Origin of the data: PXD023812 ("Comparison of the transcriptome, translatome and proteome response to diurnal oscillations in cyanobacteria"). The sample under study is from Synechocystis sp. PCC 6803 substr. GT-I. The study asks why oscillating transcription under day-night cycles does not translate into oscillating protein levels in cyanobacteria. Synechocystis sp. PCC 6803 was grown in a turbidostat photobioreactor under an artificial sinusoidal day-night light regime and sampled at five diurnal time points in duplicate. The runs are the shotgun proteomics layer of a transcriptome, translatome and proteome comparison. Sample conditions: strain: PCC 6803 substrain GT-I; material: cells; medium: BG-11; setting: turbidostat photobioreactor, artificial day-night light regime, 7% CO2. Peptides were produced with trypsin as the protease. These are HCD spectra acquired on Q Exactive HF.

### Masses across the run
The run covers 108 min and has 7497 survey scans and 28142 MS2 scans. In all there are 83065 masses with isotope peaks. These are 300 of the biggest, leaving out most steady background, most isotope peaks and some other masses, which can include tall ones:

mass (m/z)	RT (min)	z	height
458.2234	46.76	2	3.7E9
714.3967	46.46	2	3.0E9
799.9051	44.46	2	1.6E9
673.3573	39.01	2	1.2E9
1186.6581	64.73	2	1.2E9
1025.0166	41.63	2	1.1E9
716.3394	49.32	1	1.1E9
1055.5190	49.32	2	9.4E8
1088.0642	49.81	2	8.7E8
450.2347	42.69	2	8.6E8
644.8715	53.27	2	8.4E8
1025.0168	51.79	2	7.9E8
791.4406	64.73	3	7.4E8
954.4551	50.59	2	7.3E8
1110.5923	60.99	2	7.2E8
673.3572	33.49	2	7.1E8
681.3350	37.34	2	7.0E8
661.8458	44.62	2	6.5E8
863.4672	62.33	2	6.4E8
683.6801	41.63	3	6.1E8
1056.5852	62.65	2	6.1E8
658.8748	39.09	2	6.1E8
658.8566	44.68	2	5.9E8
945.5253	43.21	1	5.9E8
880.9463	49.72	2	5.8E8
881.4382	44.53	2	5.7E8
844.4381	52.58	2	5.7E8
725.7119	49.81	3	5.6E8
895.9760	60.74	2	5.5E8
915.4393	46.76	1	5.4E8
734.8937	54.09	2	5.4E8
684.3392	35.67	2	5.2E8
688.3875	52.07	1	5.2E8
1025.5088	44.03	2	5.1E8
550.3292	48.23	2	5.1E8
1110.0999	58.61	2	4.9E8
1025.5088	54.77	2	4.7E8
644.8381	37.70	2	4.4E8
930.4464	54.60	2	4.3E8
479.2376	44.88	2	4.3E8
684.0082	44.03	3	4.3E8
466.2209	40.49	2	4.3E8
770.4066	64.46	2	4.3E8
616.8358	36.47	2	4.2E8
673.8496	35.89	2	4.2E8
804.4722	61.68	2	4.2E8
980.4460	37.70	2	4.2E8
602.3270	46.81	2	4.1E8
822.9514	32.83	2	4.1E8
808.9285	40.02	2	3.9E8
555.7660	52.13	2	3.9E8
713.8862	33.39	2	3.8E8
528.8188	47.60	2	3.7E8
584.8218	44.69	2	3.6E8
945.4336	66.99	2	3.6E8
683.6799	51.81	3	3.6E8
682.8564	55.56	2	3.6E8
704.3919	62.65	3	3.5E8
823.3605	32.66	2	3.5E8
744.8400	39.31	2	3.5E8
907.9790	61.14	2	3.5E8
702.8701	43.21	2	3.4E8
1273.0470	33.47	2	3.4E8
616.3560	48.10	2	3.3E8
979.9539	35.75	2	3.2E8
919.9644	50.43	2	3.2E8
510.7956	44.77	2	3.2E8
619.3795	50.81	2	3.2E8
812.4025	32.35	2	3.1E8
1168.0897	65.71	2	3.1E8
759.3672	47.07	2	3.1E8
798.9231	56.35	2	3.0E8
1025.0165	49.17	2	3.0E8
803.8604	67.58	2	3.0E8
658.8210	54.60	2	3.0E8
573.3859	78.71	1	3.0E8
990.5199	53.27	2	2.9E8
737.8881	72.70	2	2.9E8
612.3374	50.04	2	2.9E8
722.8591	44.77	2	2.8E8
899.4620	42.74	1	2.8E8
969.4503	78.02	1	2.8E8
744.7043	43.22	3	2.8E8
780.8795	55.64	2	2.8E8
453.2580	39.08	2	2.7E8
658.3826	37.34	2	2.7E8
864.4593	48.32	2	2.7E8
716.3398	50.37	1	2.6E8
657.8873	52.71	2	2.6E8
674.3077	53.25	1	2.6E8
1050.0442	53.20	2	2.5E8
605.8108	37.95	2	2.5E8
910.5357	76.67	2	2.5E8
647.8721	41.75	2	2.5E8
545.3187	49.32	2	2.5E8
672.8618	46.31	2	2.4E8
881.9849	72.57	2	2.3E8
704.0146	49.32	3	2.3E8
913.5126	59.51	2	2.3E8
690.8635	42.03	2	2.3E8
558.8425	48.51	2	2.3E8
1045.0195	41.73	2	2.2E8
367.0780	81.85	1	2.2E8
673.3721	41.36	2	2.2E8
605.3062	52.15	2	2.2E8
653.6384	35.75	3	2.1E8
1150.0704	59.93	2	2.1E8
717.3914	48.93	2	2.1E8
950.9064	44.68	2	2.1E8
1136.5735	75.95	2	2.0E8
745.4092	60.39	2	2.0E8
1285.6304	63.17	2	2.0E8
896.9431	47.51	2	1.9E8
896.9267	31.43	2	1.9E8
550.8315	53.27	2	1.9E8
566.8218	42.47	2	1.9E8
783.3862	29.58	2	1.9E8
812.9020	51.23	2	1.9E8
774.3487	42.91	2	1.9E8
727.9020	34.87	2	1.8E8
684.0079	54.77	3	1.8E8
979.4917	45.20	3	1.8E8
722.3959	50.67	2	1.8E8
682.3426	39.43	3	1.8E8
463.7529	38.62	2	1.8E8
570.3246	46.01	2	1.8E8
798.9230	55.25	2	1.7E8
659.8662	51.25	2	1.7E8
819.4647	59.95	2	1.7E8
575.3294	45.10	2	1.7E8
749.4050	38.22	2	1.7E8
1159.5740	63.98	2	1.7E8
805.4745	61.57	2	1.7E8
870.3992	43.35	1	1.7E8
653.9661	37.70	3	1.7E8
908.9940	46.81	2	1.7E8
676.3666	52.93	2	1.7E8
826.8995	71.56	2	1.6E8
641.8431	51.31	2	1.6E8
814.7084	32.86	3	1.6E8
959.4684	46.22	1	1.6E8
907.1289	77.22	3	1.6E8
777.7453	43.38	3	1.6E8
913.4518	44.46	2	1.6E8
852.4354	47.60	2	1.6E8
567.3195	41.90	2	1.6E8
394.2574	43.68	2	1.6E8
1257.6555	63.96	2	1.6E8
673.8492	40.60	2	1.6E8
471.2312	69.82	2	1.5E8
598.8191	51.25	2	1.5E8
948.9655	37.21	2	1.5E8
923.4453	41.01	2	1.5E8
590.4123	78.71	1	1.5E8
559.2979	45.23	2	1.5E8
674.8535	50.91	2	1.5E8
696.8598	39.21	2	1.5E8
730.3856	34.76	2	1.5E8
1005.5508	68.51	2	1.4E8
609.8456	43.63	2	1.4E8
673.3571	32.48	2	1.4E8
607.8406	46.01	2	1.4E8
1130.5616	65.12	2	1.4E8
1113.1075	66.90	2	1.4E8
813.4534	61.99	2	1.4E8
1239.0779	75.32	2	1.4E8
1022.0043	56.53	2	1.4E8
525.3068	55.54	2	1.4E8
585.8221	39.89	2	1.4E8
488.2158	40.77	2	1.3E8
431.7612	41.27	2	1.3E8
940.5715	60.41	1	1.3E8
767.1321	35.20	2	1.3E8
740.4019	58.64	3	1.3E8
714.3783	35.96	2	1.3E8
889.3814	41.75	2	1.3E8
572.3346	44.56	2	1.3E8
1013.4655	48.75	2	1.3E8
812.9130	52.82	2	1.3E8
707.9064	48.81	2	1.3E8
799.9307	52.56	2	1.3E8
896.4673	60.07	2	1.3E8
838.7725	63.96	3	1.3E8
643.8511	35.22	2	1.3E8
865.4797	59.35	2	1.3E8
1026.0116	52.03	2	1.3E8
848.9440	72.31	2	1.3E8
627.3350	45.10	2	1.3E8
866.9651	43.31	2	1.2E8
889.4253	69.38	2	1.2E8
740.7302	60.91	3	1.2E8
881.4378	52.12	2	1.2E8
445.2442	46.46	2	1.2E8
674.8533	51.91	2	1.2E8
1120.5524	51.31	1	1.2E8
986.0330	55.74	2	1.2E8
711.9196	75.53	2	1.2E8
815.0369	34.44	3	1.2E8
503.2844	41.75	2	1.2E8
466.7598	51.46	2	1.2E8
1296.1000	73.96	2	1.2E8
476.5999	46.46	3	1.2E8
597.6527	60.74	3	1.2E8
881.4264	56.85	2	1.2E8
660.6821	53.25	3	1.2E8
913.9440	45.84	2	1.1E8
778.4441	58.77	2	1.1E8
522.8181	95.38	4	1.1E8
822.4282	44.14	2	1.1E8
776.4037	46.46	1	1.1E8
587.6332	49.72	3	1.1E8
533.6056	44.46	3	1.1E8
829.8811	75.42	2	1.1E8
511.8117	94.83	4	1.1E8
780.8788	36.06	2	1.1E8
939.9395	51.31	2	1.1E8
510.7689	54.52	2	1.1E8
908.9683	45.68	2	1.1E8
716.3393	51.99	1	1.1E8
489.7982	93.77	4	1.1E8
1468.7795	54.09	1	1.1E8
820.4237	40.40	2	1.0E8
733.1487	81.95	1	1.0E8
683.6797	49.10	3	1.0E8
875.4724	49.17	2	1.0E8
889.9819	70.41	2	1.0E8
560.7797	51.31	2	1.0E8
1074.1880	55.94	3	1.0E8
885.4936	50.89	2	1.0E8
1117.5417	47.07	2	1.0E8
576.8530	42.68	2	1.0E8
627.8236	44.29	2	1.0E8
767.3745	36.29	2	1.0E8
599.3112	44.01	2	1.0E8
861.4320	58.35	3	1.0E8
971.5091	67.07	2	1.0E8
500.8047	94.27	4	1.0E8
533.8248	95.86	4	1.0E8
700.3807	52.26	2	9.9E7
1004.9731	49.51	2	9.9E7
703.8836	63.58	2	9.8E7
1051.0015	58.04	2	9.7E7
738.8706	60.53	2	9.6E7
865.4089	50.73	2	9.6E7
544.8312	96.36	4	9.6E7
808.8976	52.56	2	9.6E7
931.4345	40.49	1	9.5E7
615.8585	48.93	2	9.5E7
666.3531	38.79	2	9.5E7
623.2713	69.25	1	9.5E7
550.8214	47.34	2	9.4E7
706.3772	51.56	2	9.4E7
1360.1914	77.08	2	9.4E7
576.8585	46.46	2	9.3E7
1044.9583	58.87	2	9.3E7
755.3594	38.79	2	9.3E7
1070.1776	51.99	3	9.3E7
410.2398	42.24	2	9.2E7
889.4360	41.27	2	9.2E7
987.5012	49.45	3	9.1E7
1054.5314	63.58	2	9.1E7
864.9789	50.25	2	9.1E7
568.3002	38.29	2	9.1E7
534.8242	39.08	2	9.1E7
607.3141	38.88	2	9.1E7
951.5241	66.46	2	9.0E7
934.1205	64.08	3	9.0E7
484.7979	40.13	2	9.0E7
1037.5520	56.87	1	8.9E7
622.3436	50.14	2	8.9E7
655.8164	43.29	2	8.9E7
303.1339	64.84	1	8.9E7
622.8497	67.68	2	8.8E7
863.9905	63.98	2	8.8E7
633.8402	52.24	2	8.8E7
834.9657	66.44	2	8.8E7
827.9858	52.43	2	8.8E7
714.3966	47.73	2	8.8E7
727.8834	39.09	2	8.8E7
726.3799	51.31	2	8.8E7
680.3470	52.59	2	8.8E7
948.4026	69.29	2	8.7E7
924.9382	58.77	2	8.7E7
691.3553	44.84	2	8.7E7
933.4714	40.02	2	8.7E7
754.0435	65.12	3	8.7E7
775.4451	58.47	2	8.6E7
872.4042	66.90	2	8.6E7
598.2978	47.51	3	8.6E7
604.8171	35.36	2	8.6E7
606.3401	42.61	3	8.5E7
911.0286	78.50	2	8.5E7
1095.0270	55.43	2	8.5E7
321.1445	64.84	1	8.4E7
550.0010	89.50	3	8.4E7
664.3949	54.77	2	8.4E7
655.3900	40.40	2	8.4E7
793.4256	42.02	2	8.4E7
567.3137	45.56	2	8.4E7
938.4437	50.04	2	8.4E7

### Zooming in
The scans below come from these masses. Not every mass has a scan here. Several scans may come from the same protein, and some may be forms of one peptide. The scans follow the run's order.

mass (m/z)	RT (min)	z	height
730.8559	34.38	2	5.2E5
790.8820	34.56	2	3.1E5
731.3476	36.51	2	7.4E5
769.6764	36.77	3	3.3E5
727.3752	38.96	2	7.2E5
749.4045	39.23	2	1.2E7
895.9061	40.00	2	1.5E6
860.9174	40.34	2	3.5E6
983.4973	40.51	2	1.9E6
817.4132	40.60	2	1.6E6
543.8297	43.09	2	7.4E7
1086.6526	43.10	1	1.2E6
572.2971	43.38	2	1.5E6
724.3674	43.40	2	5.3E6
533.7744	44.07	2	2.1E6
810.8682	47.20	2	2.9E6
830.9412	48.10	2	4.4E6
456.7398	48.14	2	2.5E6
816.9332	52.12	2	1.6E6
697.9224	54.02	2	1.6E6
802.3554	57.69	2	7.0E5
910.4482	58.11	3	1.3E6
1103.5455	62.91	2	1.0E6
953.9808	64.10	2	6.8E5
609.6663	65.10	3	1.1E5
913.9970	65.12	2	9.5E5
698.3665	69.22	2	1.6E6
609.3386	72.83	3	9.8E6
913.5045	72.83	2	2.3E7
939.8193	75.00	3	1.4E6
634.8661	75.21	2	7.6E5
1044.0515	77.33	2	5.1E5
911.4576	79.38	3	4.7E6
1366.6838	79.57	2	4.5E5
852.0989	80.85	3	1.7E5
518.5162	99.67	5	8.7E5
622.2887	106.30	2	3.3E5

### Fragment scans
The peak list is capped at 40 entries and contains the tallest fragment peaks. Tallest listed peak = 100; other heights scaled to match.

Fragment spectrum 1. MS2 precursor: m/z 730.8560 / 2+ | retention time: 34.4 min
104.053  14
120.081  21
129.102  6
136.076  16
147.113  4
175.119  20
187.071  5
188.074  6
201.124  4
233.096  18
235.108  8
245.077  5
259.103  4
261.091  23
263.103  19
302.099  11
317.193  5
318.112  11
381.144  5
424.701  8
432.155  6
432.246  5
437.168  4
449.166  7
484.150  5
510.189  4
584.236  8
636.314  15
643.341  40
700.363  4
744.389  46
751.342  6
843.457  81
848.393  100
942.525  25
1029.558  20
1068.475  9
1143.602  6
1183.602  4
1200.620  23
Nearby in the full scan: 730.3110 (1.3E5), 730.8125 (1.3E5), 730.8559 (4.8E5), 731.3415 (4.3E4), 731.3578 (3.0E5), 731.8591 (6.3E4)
Fragment matches: y1 +R (175.119), y5 (643.341), y6 +T (744.389), y7 +V (843.457), y8 +V (942.525), y9 +S (1029.558), y10 +N (1143.602), y11 +G (1200.620), b2 +ME (261.091), b3 +G (318.112), b4 +N (432.155), y11-NH3 (1183.602), a2 (233.096), internal EG (187.071), internal VT (201.124), internal GNS (259.103), M immonium (104.053)
Peptide: MEGNSVVTPEIER
Confidence: 99%
Alternative assignments: none in contention
Protein: Phycocyanin alpha phycocyanobilin lyase CpcF (cpcF, P72652)

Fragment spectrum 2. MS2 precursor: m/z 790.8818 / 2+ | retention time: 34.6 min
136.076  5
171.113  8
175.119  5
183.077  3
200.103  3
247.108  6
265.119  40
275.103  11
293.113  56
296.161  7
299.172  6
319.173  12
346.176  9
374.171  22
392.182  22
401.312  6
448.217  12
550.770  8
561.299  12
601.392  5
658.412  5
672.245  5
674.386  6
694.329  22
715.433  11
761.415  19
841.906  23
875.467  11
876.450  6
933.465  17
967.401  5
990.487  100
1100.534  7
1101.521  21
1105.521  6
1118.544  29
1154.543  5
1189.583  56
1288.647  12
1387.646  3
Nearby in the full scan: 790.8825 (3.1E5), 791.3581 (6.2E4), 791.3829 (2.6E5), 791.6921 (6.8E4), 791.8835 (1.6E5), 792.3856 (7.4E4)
Fragment matches: y1 +R (175.119), y3 +GS (319.173), y4 +E (448.217), y5 +I (561.299), y6 +I (674.386), y7 +S (761.415), y8 +D (876.450), y9 +G (933.465), y10 +G (990.487), y11 +Q (1118.544), y12 +A (1189.583), y13 +V (1288.647), b2 +EY (293.113), b3 +V (392.182), y11-H2O (1100.534), y11-NH3 (1101.521), y11-H2O²⁺ (550.770), b2-H2O (275.103), b3-H2O (374.171), a2 (265.119), internal VA (171.113), internal AQ (200.103), internal VAQ (299.172), Y immonium (136.076)
Peptide: EYVAQGGDSIIEGSR
Confidence: 99%
Alternative assignments: none in contention
Protein: Sll0242 protein (sll0242, P73896)

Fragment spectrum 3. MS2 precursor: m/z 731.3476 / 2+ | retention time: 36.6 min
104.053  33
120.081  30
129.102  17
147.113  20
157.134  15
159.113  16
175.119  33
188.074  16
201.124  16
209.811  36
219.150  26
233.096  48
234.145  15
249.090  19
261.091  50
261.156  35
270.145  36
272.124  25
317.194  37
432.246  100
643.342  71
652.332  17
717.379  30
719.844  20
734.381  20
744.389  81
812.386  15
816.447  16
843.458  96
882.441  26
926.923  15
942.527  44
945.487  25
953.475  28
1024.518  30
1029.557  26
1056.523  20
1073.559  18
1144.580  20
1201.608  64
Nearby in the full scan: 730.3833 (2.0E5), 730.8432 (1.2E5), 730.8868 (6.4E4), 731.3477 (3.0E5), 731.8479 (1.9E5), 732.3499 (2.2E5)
Compared with scan 1, the neutral mass is about 0.98 Da heavier. Recurring here: scan 1's b2, y1, y5, y6, y7, y8 and y9. Shifted by that mass: that scan's y10 to 1144.580, y11 to 1201.608.
Fragment matches: y1 +R (175.119), y5 (643.342), y6 +T (744.389), y7 +V (843.458), y8 +V (942.527), y9 +S (1029.557), y10 +N(+0.98) (1144.580), y11 +G (1201.608), b2 +ME (261.091), a2 (233.096), internal VT (201.124), M immonium (104.053)
Peptide: MEGN(+0.98)SVVTPEIER
Confidence: 99%
Alternative assignments: none in contention
Protein: Phycocyanin alpha phycocyanobilin lyase CpcF (cpcF, P72652)

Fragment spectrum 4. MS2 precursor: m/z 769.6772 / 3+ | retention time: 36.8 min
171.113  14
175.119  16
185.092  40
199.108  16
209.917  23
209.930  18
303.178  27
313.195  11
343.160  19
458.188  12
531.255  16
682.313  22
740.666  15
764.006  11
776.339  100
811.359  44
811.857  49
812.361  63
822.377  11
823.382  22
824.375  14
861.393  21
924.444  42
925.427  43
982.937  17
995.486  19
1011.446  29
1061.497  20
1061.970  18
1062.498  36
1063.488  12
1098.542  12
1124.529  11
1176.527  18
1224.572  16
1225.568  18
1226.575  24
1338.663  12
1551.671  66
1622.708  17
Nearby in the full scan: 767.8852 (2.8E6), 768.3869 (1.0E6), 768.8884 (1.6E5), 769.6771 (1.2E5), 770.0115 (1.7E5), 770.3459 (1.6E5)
Fragment matches: y1 +R (175.119), y2 +Q (303.178), y5 +SYE (682.313), y6 +E (811.359), y7 +L (924.444), y8 +H (1061.497), y8²⁺ (531.255), y9 +D (1176.527), y12 +PDY (1551.671), y12²⁺ (776.339), y13 +A (1622.708), y13²⁺ (811.857), y14²⁺ +V (861.393), y16²⁺ +GA (925.427), y17²⁺ +N(+0.98) (982.937), y18²⁺ +G (1011.446), y19²⁺ +T (1061.970), y20³⁺ +P (740.666), b2 +SP (185.092), b4 +TG (343.160), b5 +N(+0.98) (458.188), prec-NH3³⁺ (764.006), internal AV (171.113), internal PT (199.108), y13²⁺ M+1 (812.361)
Peptide: SPTGN(+0.98)GAVAPDYDHLESYEQR
Confidence: 99%
Alternative assignments: none in contention
Protein: Sll0321 protein (sll0321, Q55639)

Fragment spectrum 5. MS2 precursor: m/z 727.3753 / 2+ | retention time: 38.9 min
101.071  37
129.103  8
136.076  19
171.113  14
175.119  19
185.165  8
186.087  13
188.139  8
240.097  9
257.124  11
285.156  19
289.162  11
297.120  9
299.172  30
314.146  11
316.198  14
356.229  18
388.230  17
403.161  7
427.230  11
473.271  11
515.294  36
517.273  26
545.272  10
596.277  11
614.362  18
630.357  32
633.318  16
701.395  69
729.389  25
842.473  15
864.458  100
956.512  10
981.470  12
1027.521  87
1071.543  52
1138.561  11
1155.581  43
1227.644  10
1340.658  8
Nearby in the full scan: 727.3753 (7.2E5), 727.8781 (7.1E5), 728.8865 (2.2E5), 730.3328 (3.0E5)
Fragment matches: y1 +R (175.119), y2 +N (289.162), y3 +V (388.230), y4 +E (517.273), y5 +L (630.357), y6 +A (701.395), y7 +Y (864.458), y8 +Y (1027.521), y9 +Q (1155.581), y11 +GQ (1340.658), b2 +LG (171.113), b3 +Q (299.172), b4 +Q (427.230), y9-NH3 (1138.561), y10-H2O²⁺ (633.318), internal GQ (186.087), internal QQ (257.124), internal GQQ (314.146), Q immonium (101.071), Y immonium (136.076)
Peptide: LGQQYYALEVNR
Confidence: 99%
Alternative assignments: none in contention
Protein: histidine kinase (sll0043, Q55443)

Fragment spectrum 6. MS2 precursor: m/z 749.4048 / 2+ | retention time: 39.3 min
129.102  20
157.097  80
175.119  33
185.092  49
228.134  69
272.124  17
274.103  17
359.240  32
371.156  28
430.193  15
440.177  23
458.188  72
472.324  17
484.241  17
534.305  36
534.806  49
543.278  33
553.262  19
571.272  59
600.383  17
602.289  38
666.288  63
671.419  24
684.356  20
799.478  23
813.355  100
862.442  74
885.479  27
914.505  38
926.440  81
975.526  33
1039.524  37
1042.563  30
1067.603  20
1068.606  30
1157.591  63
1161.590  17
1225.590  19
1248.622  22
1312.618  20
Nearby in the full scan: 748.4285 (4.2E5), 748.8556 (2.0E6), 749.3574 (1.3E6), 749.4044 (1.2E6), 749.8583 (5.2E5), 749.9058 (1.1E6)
Fragment matches: y1 +R (175.119), y3 +AI (359.240), y4 +I (472.324), y5 +Q (600.383), y6 +A (671.419), y7 +Q (799.478), y8 +D (914.505), y9 +Q (1042.563), y10 +D (1157.591), b2 +GV (157.097), b3 +A (228.134), a2 (129.102)
Peptide: GVALDQDQAQIAIR
Confidence: 99%
Alternative assignments: none in contention
Protein: aspartate kinase (lysC, P74569)
Looks chimeric with: SPSGEIIFGGETM(+15.99)R, charge 2, m/z 748.86; its peaks: b2 (185.092), b3 (272.124), b5 (458.188), b6 (571.272), y6 (666.288), b7 (684.356), y7 (813.355), y8 (926.440), y9 (1039.524), y11 (1225.590), y12 (1312.618)

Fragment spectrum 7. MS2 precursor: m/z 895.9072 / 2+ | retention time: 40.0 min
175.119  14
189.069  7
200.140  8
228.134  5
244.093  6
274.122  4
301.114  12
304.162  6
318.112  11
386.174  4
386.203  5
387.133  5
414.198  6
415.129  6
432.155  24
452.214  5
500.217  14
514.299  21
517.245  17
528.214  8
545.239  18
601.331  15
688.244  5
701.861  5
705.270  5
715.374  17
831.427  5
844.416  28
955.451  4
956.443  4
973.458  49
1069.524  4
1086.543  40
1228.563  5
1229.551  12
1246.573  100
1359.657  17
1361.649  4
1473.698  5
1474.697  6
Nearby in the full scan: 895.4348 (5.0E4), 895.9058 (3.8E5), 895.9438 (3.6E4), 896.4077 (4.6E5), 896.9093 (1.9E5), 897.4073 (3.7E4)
Fragment matches: y1 +R (175.119), y2 +E (304.162), y4 +PI (514.299), y5 +S (601.331), y6 +N (715.374), y7 +E (844.416), y8 +E (973.458), y9 +L (1086.543), y10 +C(+57.02) (1246.573), y11 +I (1359.657), y12 +N (1473.698), b2 +MG (189.069), b3 +E (318.112), b4 +N (432.155), b5 +I (545.239), b6 +C(+57.02) (705.270), y7-NH3²⁺ (414.198), y8-H2O (955.451), y9-NH3 (1069.524), y10-H2O (1228.563), y10-NH3 (1229.551), b4-NH3 (415.129), b5-NH3 (528.214), b6-NH3 (688.244), a5 (517.245), internal NI-CO (200.140), internal NI (228.134), internal EN (244.093), internal IC(+57.02) (274.122), internal GEN (301.114), y12 M+1 (1474.697)
Peptide: MGENIC(+57.02)LEENSPIER
Confidence: 99%
Alternative assignments: none in contention
Protein: Slr1063 protein (slr1063, P72899)

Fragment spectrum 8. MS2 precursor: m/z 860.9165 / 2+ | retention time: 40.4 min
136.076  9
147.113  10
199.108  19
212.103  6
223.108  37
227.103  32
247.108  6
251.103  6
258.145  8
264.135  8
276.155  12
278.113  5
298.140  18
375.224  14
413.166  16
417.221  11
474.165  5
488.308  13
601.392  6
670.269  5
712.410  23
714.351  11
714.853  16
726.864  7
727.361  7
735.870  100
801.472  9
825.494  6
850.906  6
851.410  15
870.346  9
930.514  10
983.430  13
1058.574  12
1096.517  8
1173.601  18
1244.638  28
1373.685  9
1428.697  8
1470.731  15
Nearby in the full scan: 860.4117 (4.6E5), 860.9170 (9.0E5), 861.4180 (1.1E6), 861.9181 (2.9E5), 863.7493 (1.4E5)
Fragment matches: y1 +K (147.113), y2 +E (276.155), y3 +V (375.224), y4 +I (488.308), y5 +I (601.392), y7 +AE (801.472), y8 +E (930.514), y9 +Q (1058.574), y10 +D (1173.601), y11 +A (1244.638), y12 +E (1373.685), y13 +P (1470.731), y13²⁺ (735.870), b2 +SY (251.103), y2-H2O (258.145), y13-H2O²⁺ (726.864), y13-NH3²⁺ (727.361), a2 (223.108), internal PE-CO (199.108), internal PE (227.103), internal PEA (298.140), internal PEAD (413.166), internal PEADQE (670.269), Y immonium (136.076)
Peptide: SYPEADQEAEIIVEK
Confidence: 99%
Alternative assignments: none in contention
Protein: aspartate kinase (lysC, P74569)

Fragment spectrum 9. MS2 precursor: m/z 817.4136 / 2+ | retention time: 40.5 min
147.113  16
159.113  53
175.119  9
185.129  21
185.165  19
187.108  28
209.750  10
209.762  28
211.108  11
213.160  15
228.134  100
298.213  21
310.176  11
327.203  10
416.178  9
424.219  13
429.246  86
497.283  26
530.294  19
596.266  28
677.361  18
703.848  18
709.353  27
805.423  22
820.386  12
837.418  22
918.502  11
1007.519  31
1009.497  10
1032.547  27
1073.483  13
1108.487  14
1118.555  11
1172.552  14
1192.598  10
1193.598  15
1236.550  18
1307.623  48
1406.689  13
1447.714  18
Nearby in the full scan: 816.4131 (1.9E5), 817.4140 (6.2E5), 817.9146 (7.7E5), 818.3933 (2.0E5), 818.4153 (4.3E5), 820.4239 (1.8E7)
Fragment matches: y1 +K (147.113), y2 +Y (310.176), y3 +N (424.219), y5 +GN(+0.98) (596.266), y6 +L (709.353), y7 +Q (837.418), y9 +GI (1007.519), y11 +GQ (1192.598), y12 +N(+0.98) (1307.623), y13 +V (1406.689), y13²⁺ (703.848), b2 +LN (228.134), b3 +V (327.203), y7-NH3 (820.386), y10-NH3 (1118.555), b2-NH3 (211.108)
Peptide: LNVN(+0.98)GQGIQLGN(+0.98)NYK
Confidence: 90%
Alternative assignments: none in contention
Protein: Nitrate/nitrite binding protein NrtA (nrtA, P73452)

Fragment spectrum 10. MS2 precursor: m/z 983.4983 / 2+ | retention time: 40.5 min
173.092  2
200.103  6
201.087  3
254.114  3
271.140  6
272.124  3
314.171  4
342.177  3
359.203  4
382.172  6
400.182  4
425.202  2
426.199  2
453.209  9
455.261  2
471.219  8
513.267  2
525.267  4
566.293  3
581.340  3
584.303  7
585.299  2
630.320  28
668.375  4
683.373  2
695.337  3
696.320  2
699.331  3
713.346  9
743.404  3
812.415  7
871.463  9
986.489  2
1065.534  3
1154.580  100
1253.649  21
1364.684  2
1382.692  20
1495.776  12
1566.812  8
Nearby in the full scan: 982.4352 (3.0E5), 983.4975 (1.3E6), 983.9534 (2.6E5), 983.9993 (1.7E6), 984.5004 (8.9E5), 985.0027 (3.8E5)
Fragment matches: y3 +PSR (359.203), y6 +PSS (630.320), y7 +I (743.404), y8 +Q (871.463), y9 +D (986.489), y11 +PA (1154.580), y12 +V (1253.649), y13 +E (1382.692), y14 +L (1495.776), y15 +A (1566.812), b2 +EA (201.087), b3 +A (272.124), b4 +Q (400.182), b5 +A (471.219), b6 +L (584.303), b7 +E (713.346), b8 +V (812.415), y3-NH3 (342.177), y13-H2O (1364.684), b3-H2O (254.114), b4-H2O (382.172), b5-H2O (453.209), b6-H2O (566.293), b7-H2O (695.337), b7-NH3 (696.320), a2 (173.092), internal AQ (200.103), internal AAQ (271.140), internal ALE (314.171), internal PADQI (525.267)
Peptide: EAAQALEVPADQIPSSPSR
Confidence: 99%
Alternative assignments: none in contention
Protein: Nitrate/nitrite binding protein NrtA (nrtA, P73452)

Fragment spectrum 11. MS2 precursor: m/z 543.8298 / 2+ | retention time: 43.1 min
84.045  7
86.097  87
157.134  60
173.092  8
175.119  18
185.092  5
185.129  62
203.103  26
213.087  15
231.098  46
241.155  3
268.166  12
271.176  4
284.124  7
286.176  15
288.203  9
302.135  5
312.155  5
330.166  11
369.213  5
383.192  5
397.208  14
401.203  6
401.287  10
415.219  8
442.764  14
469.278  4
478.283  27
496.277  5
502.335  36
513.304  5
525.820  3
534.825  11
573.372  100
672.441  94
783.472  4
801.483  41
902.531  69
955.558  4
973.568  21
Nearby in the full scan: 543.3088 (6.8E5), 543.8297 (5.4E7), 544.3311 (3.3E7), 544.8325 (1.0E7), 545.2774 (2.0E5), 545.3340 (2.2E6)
Fragment matches: y1 +R (175.119), y2 +L (288.203), y3 +I (401.287), y4 +T (502.335), y5 +A (573.372), y6 +V (672.441), y7 +E (801.483), y8 +T (902.531), y9 +A (973.568), b2 +LA (185.129), b3 +T (286.176), b4 +E (415.219), y2-NH3 (271.176), y7-H2O (783.472), y8-H2O²⁺ (442.764), y9-H2O (955.558), y9-H2O²⁺ (478.283), b3-H2O (268.166), b4-H2O (397.208), b5-H2O (496.277), a2 (157.134), prec-H2O²⁺ (534.825), internal AT (173.092), internal TE-CO (203.103), internal TE-H2O (213.087), internal TE (231.098), internal ATE-H2O (284.124), internal ATE (302.135), internal TEV-H2O (312.155), internal TEV (330.166), internal ATEV (401.203), E-H2O immonium (84.045), L/I immonium (86.097)
Peptide: LATEVATILR
Confidence: 99%
Alternative assignments: none in contention
Protein: Large ribosomal subunit protein uL13 (rplM, P73294)

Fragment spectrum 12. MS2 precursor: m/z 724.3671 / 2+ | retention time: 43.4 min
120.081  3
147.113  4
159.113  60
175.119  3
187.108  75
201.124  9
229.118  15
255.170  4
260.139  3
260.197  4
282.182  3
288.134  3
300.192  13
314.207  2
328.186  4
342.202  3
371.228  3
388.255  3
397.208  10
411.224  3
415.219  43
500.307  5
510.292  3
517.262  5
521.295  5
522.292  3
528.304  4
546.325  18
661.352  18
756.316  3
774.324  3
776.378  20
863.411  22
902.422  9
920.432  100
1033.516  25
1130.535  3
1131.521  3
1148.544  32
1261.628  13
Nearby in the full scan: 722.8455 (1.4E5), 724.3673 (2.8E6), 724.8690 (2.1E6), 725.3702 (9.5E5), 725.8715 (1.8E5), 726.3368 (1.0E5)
Fragment matches: y1 +K (147.113), y2 +L (260.197), y3 +Q (388.255), y5 +GT (546.325), y6 +D (661.352), y7 +N(+0.98) (776.378), y8 +S (863.411), y9 +G (920.432), y10 +I (1033.516), y10²⁺ (517.262), y11 +D (1148.544), y12 +L (1261.628), b2 +SV (187.108), b3 +L (300.192), b4 +D (415.219), b5 +I (528.304), y3-NH3 (371.228), y11-H2O (1130.535), y11-NH3 (1131.521), b3-H2O (282.182), b4-H2O (397.208), b5-H2O (510.292), a2 (159.113), a5 (500.307), internal LD-CO (201.124), internal LD (229.118), internal VLD (328.186), internal LDI (342.202)
Peptide: SVLDIGSN(+0.98)DGTQLK
Confidence: 99%
Alternative assignments: none in contention
Protein: Slr1763 protein (slr1763, P73040)

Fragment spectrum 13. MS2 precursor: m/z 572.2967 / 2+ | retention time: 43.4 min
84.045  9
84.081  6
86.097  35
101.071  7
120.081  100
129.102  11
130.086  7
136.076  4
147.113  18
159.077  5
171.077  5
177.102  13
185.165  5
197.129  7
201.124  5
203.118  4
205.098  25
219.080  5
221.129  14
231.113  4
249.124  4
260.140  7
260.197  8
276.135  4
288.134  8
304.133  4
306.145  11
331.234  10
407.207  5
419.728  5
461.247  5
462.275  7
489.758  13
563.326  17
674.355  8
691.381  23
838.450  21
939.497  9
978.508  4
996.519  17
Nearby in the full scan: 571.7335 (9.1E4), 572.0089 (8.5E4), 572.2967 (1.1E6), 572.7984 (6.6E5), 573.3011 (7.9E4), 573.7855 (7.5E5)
Fragment matches: y1 +K (147.113), y2 +L (260.197), y3 +A (331.234), y4 +M (462.275), y5 +T (563.326), y6 +Q (691.381), y7 +F (838.450), y7²⁺ (419.728), y8 +T (939.497), y9 +G (996.519), b2 +FG (205.098), b3 +T (306.145), y1-H2O (129.102), y1-NH3 (130.086), y6-NH3 (674.355), y8-H2O²⁺ (461.247), y9-H2O (978.508), y9-H2O²⁺ (489.758), b3-H2O (288.134), a2 (177.102), internal GT (159.077), internal TF-CO (221.129), internal TF-H2O (231.113), internal TF (249.124), internal FQ (276.135), internal TMA (304.133), Q-NH3 immonium (84.045), K-NH3 immonium (84.081), L/I immonium (86.097), Q immonium (101.071), F immonium (120.081)
Peptide: FGTFQTMALK
Confidence: 99%
Alternative assignments: none in contention
Protein: histidine kinase (sll0043, Q55443)

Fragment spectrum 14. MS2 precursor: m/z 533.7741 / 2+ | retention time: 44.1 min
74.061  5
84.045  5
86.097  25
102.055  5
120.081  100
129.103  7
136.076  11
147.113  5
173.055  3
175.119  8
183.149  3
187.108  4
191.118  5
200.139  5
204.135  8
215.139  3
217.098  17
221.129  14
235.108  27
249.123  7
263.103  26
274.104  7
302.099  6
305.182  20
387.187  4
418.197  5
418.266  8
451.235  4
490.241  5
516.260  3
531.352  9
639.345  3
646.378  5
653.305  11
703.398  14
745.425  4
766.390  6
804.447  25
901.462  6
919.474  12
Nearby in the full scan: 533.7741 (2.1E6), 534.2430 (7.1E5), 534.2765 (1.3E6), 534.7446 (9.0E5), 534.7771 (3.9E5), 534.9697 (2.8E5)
Fragment matches: y1 +K (147.113), y2 +G (204.135), y3 +T (305.182), y4 +L (418.266), y5 +L (531.352), y6 +D (646.378), y7 +G (703.398), y8 +T (804.447), y9 +D (919.474), b2 +FD (263.103), y1-H2O (129.103), y2-NH3 (187.108), y9-H2O (901.462), y9-H2O²⁺ (451.235), a2 (235.108), internal GD (173.055), internal LT (215.139), internal DTG (274.104), internal TGDL (387.187), T immonium (74.061), L/I immonium (86.097), F immonium (120.081)
Peptide: FDTGDLLTGK
Confidence: 99%
Alternative assignments: none in contention
Protein: Deoxyribodipyrimidine photo-lyase (phrA, Q55081)

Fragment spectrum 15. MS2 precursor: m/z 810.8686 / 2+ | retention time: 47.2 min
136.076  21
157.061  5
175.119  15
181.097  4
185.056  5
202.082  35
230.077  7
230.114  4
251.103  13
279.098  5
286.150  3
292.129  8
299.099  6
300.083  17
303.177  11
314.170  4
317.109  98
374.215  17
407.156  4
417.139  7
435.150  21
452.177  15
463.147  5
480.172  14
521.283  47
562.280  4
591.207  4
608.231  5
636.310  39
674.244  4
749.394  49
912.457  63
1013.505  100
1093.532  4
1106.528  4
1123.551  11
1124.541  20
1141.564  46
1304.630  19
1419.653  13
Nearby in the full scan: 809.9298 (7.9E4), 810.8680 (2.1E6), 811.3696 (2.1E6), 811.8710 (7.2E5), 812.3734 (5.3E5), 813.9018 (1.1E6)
Fragment matches: y1 +R (175.119), y2 +Q (303.177), y3 +A (374.215), y4 +F (521.283), y5 +D (636.310), y6 +L (749.394), y7 +Y (912.457), y8 +T (1013.505), y9 +Q (1141.564), y10 +Y (1304.630), y11 +D (1419.653), b2 +SN (202.082), b3 +D (317.109), b4 +Y (480.172), b5 +Q (608.231), y2-NH3 (286.150), y9-H2O (1123.551), y9-NH3 (1124.541), y9-H2O²⁺ (562.280), b2-NH3 (185.056), b3-H2O (299.099), b3-NH3 (300.083), b4-NH3 (463.147), b5-NH3 (591.207), a4 (452.177), internal ND (230.077), internal QT (230.114), internal DY-CO (251.103), internal DY (279.098), internal YQ (292.129), internal DYQ (407.156), Y immonium (136.076)
Peptide: SNDYQTYLDFAQR
Confidence: 99%
Alternative assignments: none in contention
Protein: Slr1763 protein (slr1763, P73040)

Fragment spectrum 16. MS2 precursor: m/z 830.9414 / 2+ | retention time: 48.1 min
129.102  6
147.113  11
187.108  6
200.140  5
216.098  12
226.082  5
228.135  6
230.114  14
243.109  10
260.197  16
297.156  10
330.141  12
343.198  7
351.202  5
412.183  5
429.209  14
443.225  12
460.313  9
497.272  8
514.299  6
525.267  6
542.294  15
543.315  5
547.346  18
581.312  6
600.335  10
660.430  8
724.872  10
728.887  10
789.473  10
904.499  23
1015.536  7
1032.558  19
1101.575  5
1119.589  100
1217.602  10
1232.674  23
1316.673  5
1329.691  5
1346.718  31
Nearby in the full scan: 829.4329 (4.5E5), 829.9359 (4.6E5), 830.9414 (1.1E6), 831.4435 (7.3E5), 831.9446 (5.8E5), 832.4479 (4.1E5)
Fragment matches: y1 +K (147.113), y2 +L (260.197), y4 +SI (460.313), y5 +S (547.346), y6 +L (660.430), y7 +E (789.473), y8 +D (904.499), y9 +Q (1032.558), y10 +S (1119.589), y11 +L (1232.674), y12 +N (1346.718), b2 +VS (187.108), b4 +QN (429.209), b5 +L (542.294), y1-H2O (129.102), y9-NH3 (1015.536), y10-H2O (1101.575), y12-NH3 (1329.691), y13-H2O²⁺ (728.887), b3-H2O (297.156), b4-NH3 (412.183), b5-NH3 (525.267), a5 (514.299), internal NL-CO (200.140), internal SQ (216.098), internal NL (228.135), internal QN (243.109), internal SQN (330.141), internal SQNL (443.225)
Peptide: VSQNLSQDELSSILK
Confidence: 99%
Alternative assignments: none in contention
Protein: Slr1063 protein (slr1063, P72899)

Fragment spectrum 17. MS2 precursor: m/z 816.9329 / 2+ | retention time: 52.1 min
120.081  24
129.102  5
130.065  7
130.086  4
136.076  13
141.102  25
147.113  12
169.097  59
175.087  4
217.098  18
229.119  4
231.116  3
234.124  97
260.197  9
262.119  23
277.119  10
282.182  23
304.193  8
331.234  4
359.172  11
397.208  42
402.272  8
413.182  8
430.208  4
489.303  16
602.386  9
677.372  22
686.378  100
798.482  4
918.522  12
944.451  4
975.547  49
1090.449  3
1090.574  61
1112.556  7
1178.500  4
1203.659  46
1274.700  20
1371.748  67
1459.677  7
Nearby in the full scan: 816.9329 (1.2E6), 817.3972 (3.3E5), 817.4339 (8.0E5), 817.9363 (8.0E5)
Fragment matches: y1 +K (147.113), y2 +L (260.197), y3 +A (331.234), y4 +A (402.272), y5 +S (489.303), y6 +L (602.386), y9 +TSQ (918.522), y10 +G (975.547), y11 +D (1090.574), y12 +L (1203.659), y13 +A (1274.700), y14 +P (1371.748), y14²⁺ (686.378), b2 +NF (262.119), b3 +P (359.172), b4 +A (430.208), y1-H2O (129.102), y1-NH3 (130.086), y14-H2O²⁺ (677.372), b4-NH3 (413.182), a2 (234.124), internal PA-CO (141.102), internal PA (169.097), internal LD (229.119), internal PAL (282.182), internal PALD (397.208), F immonium (120.081)
Peptide: NFPALDGTSQLSAALK
Confidence: 99%
Alternative assignments: none in contention
Protein: Deoxyribodipyrimidine photo-lyase (phrA, Q55081)

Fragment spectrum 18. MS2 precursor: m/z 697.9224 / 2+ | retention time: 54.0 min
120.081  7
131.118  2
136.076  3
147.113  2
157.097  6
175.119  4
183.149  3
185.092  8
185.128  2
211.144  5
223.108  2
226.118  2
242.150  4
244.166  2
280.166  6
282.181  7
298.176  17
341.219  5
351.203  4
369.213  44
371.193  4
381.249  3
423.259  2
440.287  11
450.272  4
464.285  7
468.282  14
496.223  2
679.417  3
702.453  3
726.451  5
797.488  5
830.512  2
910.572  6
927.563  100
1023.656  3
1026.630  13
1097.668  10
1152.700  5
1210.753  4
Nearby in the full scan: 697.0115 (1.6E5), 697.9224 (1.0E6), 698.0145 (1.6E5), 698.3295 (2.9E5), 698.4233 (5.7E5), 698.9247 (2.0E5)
Fragment matches: y1 +R (175.119), y6 (702.453), y7 +Q (830.512), y8 +P (927.563), y8²⁺ (464.285), y9 +V (1026.630), y10 +A (1097.668), y11 +L (1210.753), b2 +SP (185.092), b3 +L (298.176), b4 +A (369.213), b5 +V (468.282), b3-H2O (280.166), b4-H2O (351.203), b5-H2O (450.272), a2 (157.097), a4 (341.219), a5 (440.287), internal PL-CO (183.149), internal LA (185.128), internal PL (211.144), internal PQ (226.118), internal PLA (282.181), internal PLAV (381.249)
Peptide: SPLAVPQLTTVLR
Confidence: 99%
Alternative assignments: none in contention
Protein: Phycocyanin alpha phycocyanobilin lyase CpcF (cpcF, P72652)
Looks chimeric with: LQEILAPEIIVR, charge 2, m/z 697.42; its peaks: b2 (242.150), b3 (371.193), y6 (726.451), y7 (797.488), y8 (910.572), y9 (1023.656), y10 (1152.700)

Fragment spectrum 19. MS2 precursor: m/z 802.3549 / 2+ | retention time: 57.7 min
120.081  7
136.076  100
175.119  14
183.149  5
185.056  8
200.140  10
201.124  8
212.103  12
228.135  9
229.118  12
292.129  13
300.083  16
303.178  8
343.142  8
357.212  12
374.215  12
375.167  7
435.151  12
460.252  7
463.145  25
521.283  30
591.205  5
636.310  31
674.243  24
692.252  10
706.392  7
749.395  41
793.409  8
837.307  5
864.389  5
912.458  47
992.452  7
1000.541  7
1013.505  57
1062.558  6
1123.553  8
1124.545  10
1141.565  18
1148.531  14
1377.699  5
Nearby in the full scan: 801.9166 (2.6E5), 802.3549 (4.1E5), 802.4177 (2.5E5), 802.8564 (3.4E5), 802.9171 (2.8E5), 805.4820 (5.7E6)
Relative to scan 15, the neutral mass is about 17.03 Da lighter. The peaks in common include scan 15's y2, y3, y4, y5, y6, y7, y8 and y9. Moved by the same mass: scan 15's b2 to 185.056, b3 to 300.083, b4 to 463.145, b5 to 591.205.
Fragment matches: y1 +R (175.119), y2 +Q (303.178), y3 +A (374.215), y4 +F (521.283), y5 +D (636.310), y6 +L (749.395), y7 +Y (912.458), y8 +T (1013.505), y9 +Q (1141.565), b2 +SN(-17.03) (185.056), b3 +D (300.083), b4 +Y (463.145), b5 +Q (591.205), b6 +T (692.252), y9-H2O (1123.553), y9-NH3 (1124.545), b6-H2O (674.243), b7-H2O (837.307), a4 (435.151), internal LD-CO (201.124), internal LD (229.118), internal YQ (292.129), F immonium (120.081), Y immonium (136.076)
Peptide: SN(-17.03)DYQTYLDFAQR
Confidence: 75%
Alternative assignments: none in contention
Protein: Slr1763 protein (slr1763, P73040), if the peptide is right

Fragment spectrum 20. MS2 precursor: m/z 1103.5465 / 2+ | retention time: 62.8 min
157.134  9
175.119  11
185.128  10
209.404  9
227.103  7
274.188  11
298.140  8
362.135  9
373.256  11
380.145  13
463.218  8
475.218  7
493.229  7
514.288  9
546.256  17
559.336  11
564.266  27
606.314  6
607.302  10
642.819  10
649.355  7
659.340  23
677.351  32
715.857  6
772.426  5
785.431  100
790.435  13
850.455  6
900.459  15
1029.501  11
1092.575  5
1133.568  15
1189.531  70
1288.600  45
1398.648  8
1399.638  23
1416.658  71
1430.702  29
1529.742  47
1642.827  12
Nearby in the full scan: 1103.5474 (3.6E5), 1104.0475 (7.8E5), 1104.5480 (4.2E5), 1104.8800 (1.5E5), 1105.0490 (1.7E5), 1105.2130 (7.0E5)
Fragment matches: y1 +R (175.119), y2 +V (274.188), y3 +V (373.256), y4 +W (559.336), y6 +PE (785.431), y7 +D (900.459), y8 +E (1029.501), y9 +C(+57.02) (1189.531), y10 +V (1288.600), y11 +Q (1416.658), y12 +I (1529.742), y13 +L (1642.827), b2 +AI (185.128), b4 +YD (463.218), b5 +T (564.266), b6 +L (677.351), b7 +I (790.435), y11-H2O (1398.648), y11-NH3 (1399.638), b5-H2O (546.256), b6-H2O (659.340), b7-H2O (772.426), a2 (157.134), a6 (649.355), internal PE (227.103), internal YDT-H2O (362.135), internal YDT (380.145), internal IYDT (493.229)
Peptide: AIYDTLIQVC(+57.02)EDPEWVVR
Confidence: 99%
Alternative assignments: none in contention
Protein: Phycocyanin alpha phycocyanobilin lyase CpcF (cpcF, P72652)

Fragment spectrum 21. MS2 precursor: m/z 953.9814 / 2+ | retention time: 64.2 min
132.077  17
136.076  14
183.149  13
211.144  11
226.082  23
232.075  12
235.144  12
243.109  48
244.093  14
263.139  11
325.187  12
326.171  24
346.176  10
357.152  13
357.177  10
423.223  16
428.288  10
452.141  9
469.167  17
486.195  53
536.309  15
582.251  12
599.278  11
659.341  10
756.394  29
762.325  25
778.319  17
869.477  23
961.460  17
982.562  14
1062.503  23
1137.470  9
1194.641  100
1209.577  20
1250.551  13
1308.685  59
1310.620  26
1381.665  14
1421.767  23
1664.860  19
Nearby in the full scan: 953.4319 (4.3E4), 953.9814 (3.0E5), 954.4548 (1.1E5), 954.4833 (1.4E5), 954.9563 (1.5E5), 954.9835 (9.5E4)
Fragment matches: y3 +FEK (423.223), y4 +I (536.309), y6 +GY (756.394), y7 +L (869.477), y8 +I (982.562), y10 +PD (1194.641), y11 +N (1308.685), y12 +I (1421.767), y14 +NE (1664.860), b2 +NQ (243.109), b3 +N (357.152), b4 +E (486.195), b5 +I (599.278), b2-NH3 (226.082), b4-NH3 (469.167), b5-NH3 (582.251), internal NE (244.093), internal INP (325.187), internal PDI (326.171), internal NEI (357.177), internal PDILGY (659.341), Y immonium (136.076)
Peptide: NQNEINPDILGYIFEK
Confidence: 99%
Alternative assignments: none in contention
Protein: site-specific DNA-methyltransferase (adenine-specific) (slr6050, Q6YRV4)

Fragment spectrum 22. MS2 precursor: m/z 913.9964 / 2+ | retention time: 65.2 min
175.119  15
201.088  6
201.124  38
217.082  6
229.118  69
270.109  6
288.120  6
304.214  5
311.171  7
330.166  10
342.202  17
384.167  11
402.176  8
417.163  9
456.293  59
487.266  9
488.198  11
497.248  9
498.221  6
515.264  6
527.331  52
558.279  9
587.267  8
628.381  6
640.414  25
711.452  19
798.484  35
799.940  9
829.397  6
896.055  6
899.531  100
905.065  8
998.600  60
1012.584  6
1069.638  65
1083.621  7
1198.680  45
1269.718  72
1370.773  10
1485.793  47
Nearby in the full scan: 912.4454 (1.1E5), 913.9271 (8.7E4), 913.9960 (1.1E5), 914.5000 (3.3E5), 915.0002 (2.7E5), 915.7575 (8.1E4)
Fragment matches: y1 +R (175.119), y4 +PAL (456.293), y5 +A (527.331), y6 +I (640.414), y7 +A (711.452), y8 +S (798.484), y9 +T (899.531), y10 +V (998.600), y11 +A (1069.638), y12 +E (1198.680), y13 +A (1269.718), y14 +T (1370.773), y15 +N(+0.98) (1485.793), y16²⁺ +L (799.940), b2 +DL (229.118), b3 +L (342.202), b5 +N(+0.98)T (558.279), b8 +AEA (829.397), a2 (201.124), internal AE (201.088), internal N(+0.98)T (217.082), internal N(+0.98)TA-H2O (270.109), internal N(+0.98)TA (288.120), internal LN(+0.98)T (330.166), internal N(+0.98)TAE (417.163)
Peptide: DLLN(+0.98)TAEAVTSAIAPALR
Confidence: 99%
Alternative assignments: none in contention
Protein: aspartate kinase (lysC, P74569)

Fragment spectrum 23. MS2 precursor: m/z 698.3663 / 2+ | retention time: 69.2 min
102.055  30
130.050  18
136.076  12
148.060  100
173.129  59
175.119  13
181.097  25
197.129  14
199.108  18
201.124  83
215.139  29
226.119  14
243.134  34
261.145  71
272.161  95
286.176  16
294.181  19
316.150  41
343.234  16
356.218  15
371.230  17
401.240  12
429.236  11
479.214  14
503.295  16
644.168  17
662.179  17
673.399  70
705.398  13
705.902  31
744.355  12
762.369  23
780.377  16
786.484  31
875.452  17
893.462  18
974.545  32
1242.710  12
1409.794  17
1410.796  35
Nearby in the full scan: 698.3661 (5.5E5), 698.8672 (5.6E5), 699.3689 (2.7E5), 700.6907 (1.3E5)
Fragment matches: y1 +E (148.060), y2 +I (261.145), b2 +IS (201.124), b3 +D (316.150), b4 +I (429.236), b7 +YST (780.377), b8 +L (893.462), y1-H2O (130.050), y2-H2O (243.134), b7-H2O (762.369), b8-H2O (875.452), a2 (173.129), a4 (401.240), internal TL-H2O (197.129), internal TL (215.139), internal LIE (356.218), internal SDIY (479.214), E immonium (102.055), Y immonium (136.076)
Peptide: ISDIYSTLIEIE
Confidence: 99%
Alternative assignments: none in contention
Protein: Slr1063 protein (slr1063, P72899)
Looks chimeric with: TVAVPTIPAGPLGMLGINITR, charge 3, m/z 697.74; its peaks: y1 (175.119), b3 (272.161), b4 (371.230), y4 (503.295), y6 (673.399), y7 (786.484), y9 (974.545), y14 (1409.794)

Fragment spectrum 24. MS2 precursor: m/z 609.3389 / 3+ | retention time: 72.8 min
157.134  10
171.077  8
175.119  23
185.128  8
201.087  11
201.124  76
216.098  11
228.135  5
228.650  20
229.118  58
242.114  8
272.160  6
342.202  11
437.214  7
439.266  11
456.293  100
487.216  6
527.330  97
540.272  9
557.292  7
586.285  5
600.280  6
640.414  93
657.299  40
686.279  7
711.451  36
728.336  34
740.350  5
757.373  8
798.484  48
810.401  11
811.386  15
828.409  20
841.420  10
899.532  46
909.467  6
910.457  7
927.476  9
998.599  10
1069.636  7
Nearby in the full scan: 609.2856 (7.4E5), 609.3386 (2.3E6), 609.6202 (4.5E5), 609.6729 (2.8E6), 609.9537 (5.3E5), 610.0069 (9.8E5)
Against scan 22, this peptide measures about 0.98 Da lighter. Recurring here: that scan's y4, y5, y6, y7, y8, y9, y10 and y11. Shifted by that mass: that scan's b5 to 557.292, b8 to 828.409.
Fragment matches: y1 +R (175.119), y4 +PAL (456.293), y4²⁺ (228.650), y5 +A (527.330), y6 +I (640.414), y7 +A (711.451), y8 +S (798.484), y9 +T (899.532), y10 +V (998.599), y11 +A (1069.636), b2 +DL (229.118), b3 +L (342.202), b5 +NT (557.292), b7 +AE (757.373), b8 +A (828.409), b9 +V (927.476), y4-NH3 (439.266), b5-NH3 (540.272), b7-NH3 (740.350), b8-H2O (810.401), b8-NH3 (811.386), b9-H2O (909.467), b9-NH3 (910.457), a2 (201.124), internal AI-CO (157.134), internal AI (185.128), internal AE (201.087), internal NT (216.098), internal LN (228.135), internal AVT (272.160)
Peptide: DLLNTAEAVTSAIAPALR
Confidence: 99%
Alternative assignments: none in contention
Protein: aspartate kinase (lysC, P74569)

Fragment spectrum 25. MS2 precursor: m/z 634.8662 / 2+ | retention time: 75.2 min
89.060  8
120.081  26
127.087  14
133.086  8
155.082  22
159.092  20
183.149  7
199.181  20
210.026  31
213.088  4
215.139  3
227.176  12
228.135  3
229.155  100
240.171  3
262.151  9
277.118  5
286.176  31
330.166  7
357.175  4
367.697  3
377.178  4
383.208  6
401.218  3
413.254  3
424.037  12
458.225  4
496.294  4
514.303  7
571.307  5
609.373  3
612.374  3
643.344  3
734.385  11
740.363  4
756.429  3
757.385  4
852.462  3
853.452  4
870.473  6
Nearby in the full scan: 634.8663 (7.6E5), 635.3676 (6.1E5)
Fragment matches: y2 +PI (229.155), y3 +G (286.176), b2 +IL (227.176), b3 +W (413.254), b4 +T (514.303), b6 +LE (756.429), b7 +N (870.473), b4-H2O (496.294), b5-H2O (609.373), b7-H2O (852.462), b7-NH3 (853.452), a2 (199.181), internal GP-CO (127.087), internal GP (155.082), internal TL (215.139), internal NI (228.135), internal LEN (357.175), internal LWT-H2O (383.208), internal LWT (401.218), internal TLEN (458.225), W immonium (159.092)
Peptide: ILWTLENIGPI
Confidence: 99%
Alternative assignments: none in contention
Protein: Phycocyanin alpha phycocyanobilin lyase CpcF (cpcF, P72652)

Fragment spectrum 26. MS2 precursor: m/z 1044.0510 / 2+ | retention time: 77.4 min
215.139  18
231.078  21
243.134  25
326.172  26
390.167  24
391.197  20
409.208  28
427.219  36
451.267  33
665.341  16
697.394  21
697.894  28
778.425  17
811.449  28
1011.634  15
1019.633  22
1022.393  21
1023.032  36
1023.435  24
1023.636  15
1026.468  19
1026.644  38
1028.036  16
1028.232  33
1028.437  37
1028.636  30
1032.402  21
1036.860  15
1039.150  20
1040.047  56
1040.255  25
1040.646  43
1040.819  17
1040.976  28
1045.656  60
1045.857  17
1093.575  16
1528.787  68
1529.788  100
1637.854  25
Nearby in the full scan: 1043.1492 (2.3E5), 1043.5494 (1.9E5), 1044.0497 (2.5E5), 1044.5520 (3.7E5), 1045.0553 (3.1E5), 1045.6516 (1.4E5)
Fragment matches: y5 (665.341), y6 +L (778.425), y12 (1528.787), b2 +EL (243.134), y3-NH3 (391.197), b3-H2O (326.172), b4-H2O (427.219), a2 (215.139), y12 M+1 (1529.788)
Peptide: ELTTLPDIYYVLAWNFK at M+1
Confidence: 85%
Alternative assignments: none in contention
Protein: Slr1763 protein (slr1763, P73040)

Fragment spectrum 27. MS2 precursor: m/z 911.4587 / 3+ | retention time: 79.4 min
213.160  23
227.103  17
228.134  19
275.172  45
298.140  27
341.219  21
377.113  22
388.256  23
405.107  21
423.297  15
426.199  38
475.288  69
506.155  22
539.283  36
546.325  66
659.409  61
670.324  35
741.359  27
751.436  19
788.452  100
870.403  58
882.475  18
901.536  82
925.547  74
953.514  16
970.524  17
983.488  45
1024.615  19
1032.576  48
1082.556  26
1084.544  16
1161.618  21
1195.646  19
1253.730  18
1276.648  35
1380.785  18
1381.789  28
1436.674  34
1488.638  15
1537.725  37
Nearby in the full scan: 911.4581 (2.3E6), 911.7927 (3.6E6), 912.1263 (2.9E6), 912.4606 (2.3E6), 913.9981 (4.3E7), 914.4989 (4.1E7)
Fragment matches: y3 +GAK (275.172), y4 +L (388.256), y5 +S (475.288), y6 +A (546.325), y7 +L (659.409), y8 +E (788.452), y9 +L (901.536), y10 +M (1032.576), y11 +E (1161.618), y12 +D (1276.648), y13 +C(+57.02) (1436.674), y14 +T (1537.725), b2 +LV (213.160), b7 (751.436), b8 +M (882.475), b9 +A (953.514), b10 +E (1082.556), b11 +I (1195.646), internal PE (227.103), internal PEA (298.140), internal TC(+57.02)D (377.113), internal C(+57.02)DE (405.107), internal PEAQ (426.199), internal TC(+57.02)DE (506.155), internal PEAQL (539.283), internal PEAQLM (670.324)
Peptide: LVPEAQLMAEITC(+57.02)DEMLELASLGAK
Confidence: 99%
Alternative assignments: none in contention
Protein: aspartate kinase (lysC, P74569)

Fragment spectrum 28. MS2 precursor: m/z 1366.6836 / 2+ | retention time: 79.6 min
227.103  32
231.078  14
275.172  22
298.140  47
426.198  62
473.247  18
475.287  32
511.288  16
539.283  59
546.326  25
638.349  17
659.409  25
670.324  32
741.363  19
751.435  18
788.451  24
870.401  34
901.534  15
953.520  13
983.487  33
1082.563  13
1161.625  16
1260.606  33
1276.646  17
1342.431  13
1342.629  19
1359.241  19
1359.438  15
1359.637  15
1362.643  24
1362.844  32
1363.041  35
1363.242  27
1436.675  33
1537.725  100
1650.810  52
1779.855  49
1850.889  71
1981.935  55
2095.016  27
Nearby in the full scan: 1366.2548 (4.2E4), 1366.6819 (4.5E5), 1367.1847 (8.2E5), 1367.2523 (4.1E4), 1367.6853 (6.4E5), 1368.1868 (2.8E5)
Same neutral mass as scan 27, at another charge and at about the same time. Recurring here: scan 27's y6, y7, y8, y9, y11, y12, y13 and y14.
Fragment matches: y3 +GAK (275.172), y5 +SL (475.287), y6 +A (546.326), y7 +L (659.409), y8 +E (788.451), y9 +L (901.534), y11 +EM (1161.625), y12 +D (1276.646), y13 +C(+57.02) (1436.675), y14 +T (1537.725), y15 +I (1650.810), y16 +E (1779.855), y17 +A (1850.889), y18 +M (1981.935), y19 +L (2095.016), y23²⁺ (1260.606), b6 (638.349), b7 +L (751.435), b9 +MA (953.520), b10 +E (1082.563), internal PE (227.103), internal PEA (298.140), internal PEAQ (426.198), internal PEAQL (539.283), internal PEAQLM (670.324)
Peptide: LVPEAQLMAEITC(+57.02)DEMLELASLGAK
Confidence: 99%
Alternative assignments: none in contention
Protein: aspartate kinase (lysC, P74569)

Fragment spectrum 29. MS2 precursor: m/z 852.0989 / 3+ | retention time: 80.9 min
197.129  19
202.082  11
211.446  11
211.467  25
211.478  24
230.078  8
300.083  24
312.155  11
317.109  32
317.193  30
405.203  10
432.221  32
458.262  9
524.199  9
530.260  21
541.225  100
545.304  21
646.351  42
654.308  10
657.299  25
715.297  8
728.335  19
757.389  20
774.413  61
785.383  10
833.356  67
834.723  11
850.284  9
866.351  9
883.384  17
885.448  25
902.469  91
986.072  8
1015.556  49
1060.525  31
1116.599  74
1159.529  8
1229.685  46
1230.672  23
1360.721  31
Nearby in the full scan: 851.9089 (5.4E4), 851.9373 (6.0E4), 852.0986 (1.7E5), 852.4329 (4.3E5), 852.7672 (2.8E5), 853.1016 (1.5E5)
Fragment matches: y3 +AAR (317.193), y4 +D (432.221), y5 +L (545.304), y6 +T (646.351), y7 +Q (774.413), y8 +Q (902.469), y9 +L (1015.556), y10 +T (1116.599), y11 +L (1229.685), y12 +M (1360.721), b3 +(-17.03)-QIS (312.155), b5 +ND (541.225), b6 +L (654.308), b8 +ND (883.384), y7-NH3 (757.389), y8-NH3 (885.448), b5-NH3 (524.199), b8-NH3 (866.351), a2 (197.129), internal SN (202.082), internal ND (230.078), internal SND (317.109)
Peptide: (-17.03)-QISNDLNDPTLMLTLQQTLDAAR
Confidence: 99%
Alternative assignments: none in contention
Protein: Ycf22 protein (ycf22, P73029)

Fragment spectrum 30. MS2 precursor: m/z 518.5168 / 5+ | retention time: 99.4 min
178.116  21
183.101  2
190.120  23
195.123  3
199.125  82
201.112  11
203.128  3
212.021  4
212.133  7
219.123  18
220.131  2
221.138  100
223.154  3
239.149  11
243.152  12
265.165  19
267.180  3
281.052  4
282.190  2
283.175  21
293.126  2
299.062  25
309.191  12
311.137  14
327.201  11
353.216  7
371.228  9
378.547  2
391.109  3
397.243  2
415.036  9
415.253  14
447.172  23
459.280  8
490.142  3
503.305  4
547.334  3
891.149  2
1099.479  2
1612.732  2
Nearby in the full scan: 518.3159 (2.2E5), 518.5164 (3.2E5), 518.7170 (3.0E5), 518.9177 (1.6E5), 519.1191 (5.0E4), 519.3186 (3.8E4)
Fragment matches: no ion series assigned
Peptide: unassigned

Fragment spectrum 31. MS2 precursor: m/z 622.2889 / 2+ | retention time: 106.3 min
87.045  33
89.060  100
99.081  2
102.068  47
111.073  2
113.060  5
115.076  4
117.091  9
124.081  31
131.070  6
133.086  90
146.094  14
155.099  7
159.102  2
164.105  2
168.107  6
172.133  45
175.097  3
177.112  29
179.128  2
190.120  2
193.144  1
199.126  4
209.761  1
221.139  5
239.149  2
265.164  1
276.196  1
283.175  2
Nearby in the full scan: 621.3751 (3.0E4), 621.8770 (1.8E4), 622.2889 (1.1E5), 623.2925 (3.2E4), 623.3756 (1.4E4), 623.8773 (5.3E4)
Fragment matches: no ion series assigned
Peptide: no peptide assigned

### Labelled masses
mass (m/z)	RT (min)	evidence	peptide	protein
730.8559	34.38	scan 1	MEGNSVVTPEIER	cpcF
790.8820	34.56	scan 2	EYVAQGGDSIIEGSR	Sll0242 protein (P73896)
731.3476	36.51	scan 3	MEGN(+0.98)SVVTPEIER	cpcF
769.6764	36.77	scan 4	SPTGN(+0.98)GAVAPDYDHLESYEQR	Sll0321 protein (Q55639)
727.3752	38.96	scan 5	LGQQYYALEVNR	histidine kinase (Q55443)
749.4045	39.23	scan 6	GVALDQDQAQIAIR	lysC
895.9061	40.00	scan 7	MGENIC(+57.02)LEENSPIER	Slr1063 protein (P72899)
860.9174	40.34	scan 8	SYPEADQEAEIIVEK	lysC
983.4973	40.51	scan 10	EAAQALEVPADQIPSSPSR	nrtA
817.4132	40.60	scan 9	LNVN(+0.98)GQGIQLGN(+0.98)NYK	nrtA
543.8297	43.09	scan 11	LATEVATILR	rplM
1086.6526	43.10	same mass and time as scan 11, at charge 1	LATEVATILR	rplM
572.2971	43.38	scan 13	FGTFQTMALK	histidine kinase (Q55443)
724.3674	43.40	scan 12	SVLDIGSN(+0.98)DGTQLK	Slr1763 protein (P73040)
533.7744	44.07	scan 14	FDTGDLLTGK	phrA
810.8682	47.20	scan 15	SNDYQTYLDFAQR	Slr1763 protein (P73040)
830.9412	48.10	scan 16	VSQNLSQDELSSILK	Slr1063 protein (P72899)
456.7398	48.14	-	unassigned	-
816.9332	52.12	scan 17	NFPALDGTSQLSAALK	phrA
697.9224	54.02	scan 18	SPLAVPQLTTVLR	cpcF
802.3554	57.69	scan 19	SN(-17.03)DYQTYLDFAQR (uncertain)	Slr1763 protein (P73040), if the peptide is right
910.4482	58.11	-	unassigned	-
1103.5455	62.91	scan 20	AIYDTLIQVC(+57.02)EDPEWVVR	cpcF
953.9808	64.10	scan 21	NQNEINPDILGYIFEK	site-specific DNA-methyltransferase (adenine-specific) (Q6YRV4)
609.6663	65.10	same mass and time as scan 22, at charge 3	DLLN(+0.98)TAEAVTSAIAPALR	lysC
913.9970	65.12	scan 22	DLLN(+0.98)TAEAVTSAIAPALR	lysC
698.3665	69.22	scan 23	ISDIYSTLIEIE	Slr1063 protein (P72899)
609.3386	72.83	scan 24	DLLNTAEAVTSAIAPALR	lysC
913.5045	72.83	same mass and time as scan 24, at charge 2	DLLNTAEAVTSAIAPALR	lysC
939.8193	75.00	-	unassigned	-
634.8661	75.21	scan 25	ILWTLENIGPI	cpcF
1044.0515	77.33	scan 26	ELTTLPDIYYVLAWNFK at M+1	Slr1763 protein (P73040)
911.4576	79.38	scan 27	LVPEAQLMAEITC(+57.02)DEMLELASLGAK	lysC
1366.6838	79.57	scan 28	LVPEAQLMAEITC(+57.02)DEMLELASLGAK	lysC
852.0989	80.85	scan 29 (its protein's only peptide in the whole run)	(-17.03)-QISNDLNDPTLMLTLQQTLDAAR	ycf22 (rests on one peptide)
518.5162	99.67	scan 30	unassigned	-
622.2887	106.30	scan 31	unassigned	-

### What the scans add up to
- Scans 1, 3, 18, 20 and 25: 4 peptides of Phycocyanin alpha phycocyanobilin lyase CpcF (cpcF, P72652). These scans cover residues 1-13, 39-51, 146-163 and 204-214 of its 214 residues.
- Scans 5 and 13: 2 peptides of histidine kinase (sll0043, Q55443). These scans cover residues 807-816 and 1192-1203 of its 1402 residues.
- Scans 6, 8, 22, 24, 27 and 28: 4 peptides of aspartate kinase (lysC, P74569). These scans cover residues 187-211, 321-353 and 437-450 of its 600 residues.
- Scans 7, 16 and 23: 3 peptides of Slr1063 protein (slr1063, P72899). These scans cover residues 135-149, 635-649 and 678-689 of its 689 residues.
- Scans 9 and 10: 2 peptides of Nitrate/nitrite binding protein NrtA (nrtA, P73452). These scans cover residues 150-164 and 398-416 of its 446 residues.
- Scans 12, 15 and 26: 3 peptides of Slr1763 protein (slr1763, P73040). These scans cover residues 99-112, 274-286 and 358-374 of its 400 residues. Scan 19 may belong here too.
- Scans 14 and 17: 2 peptides of Deoxyribodipyrimidine photo-lyase (phrA, Q55081). These scans cover residues 247-262 and 446-455 of its 488 residues.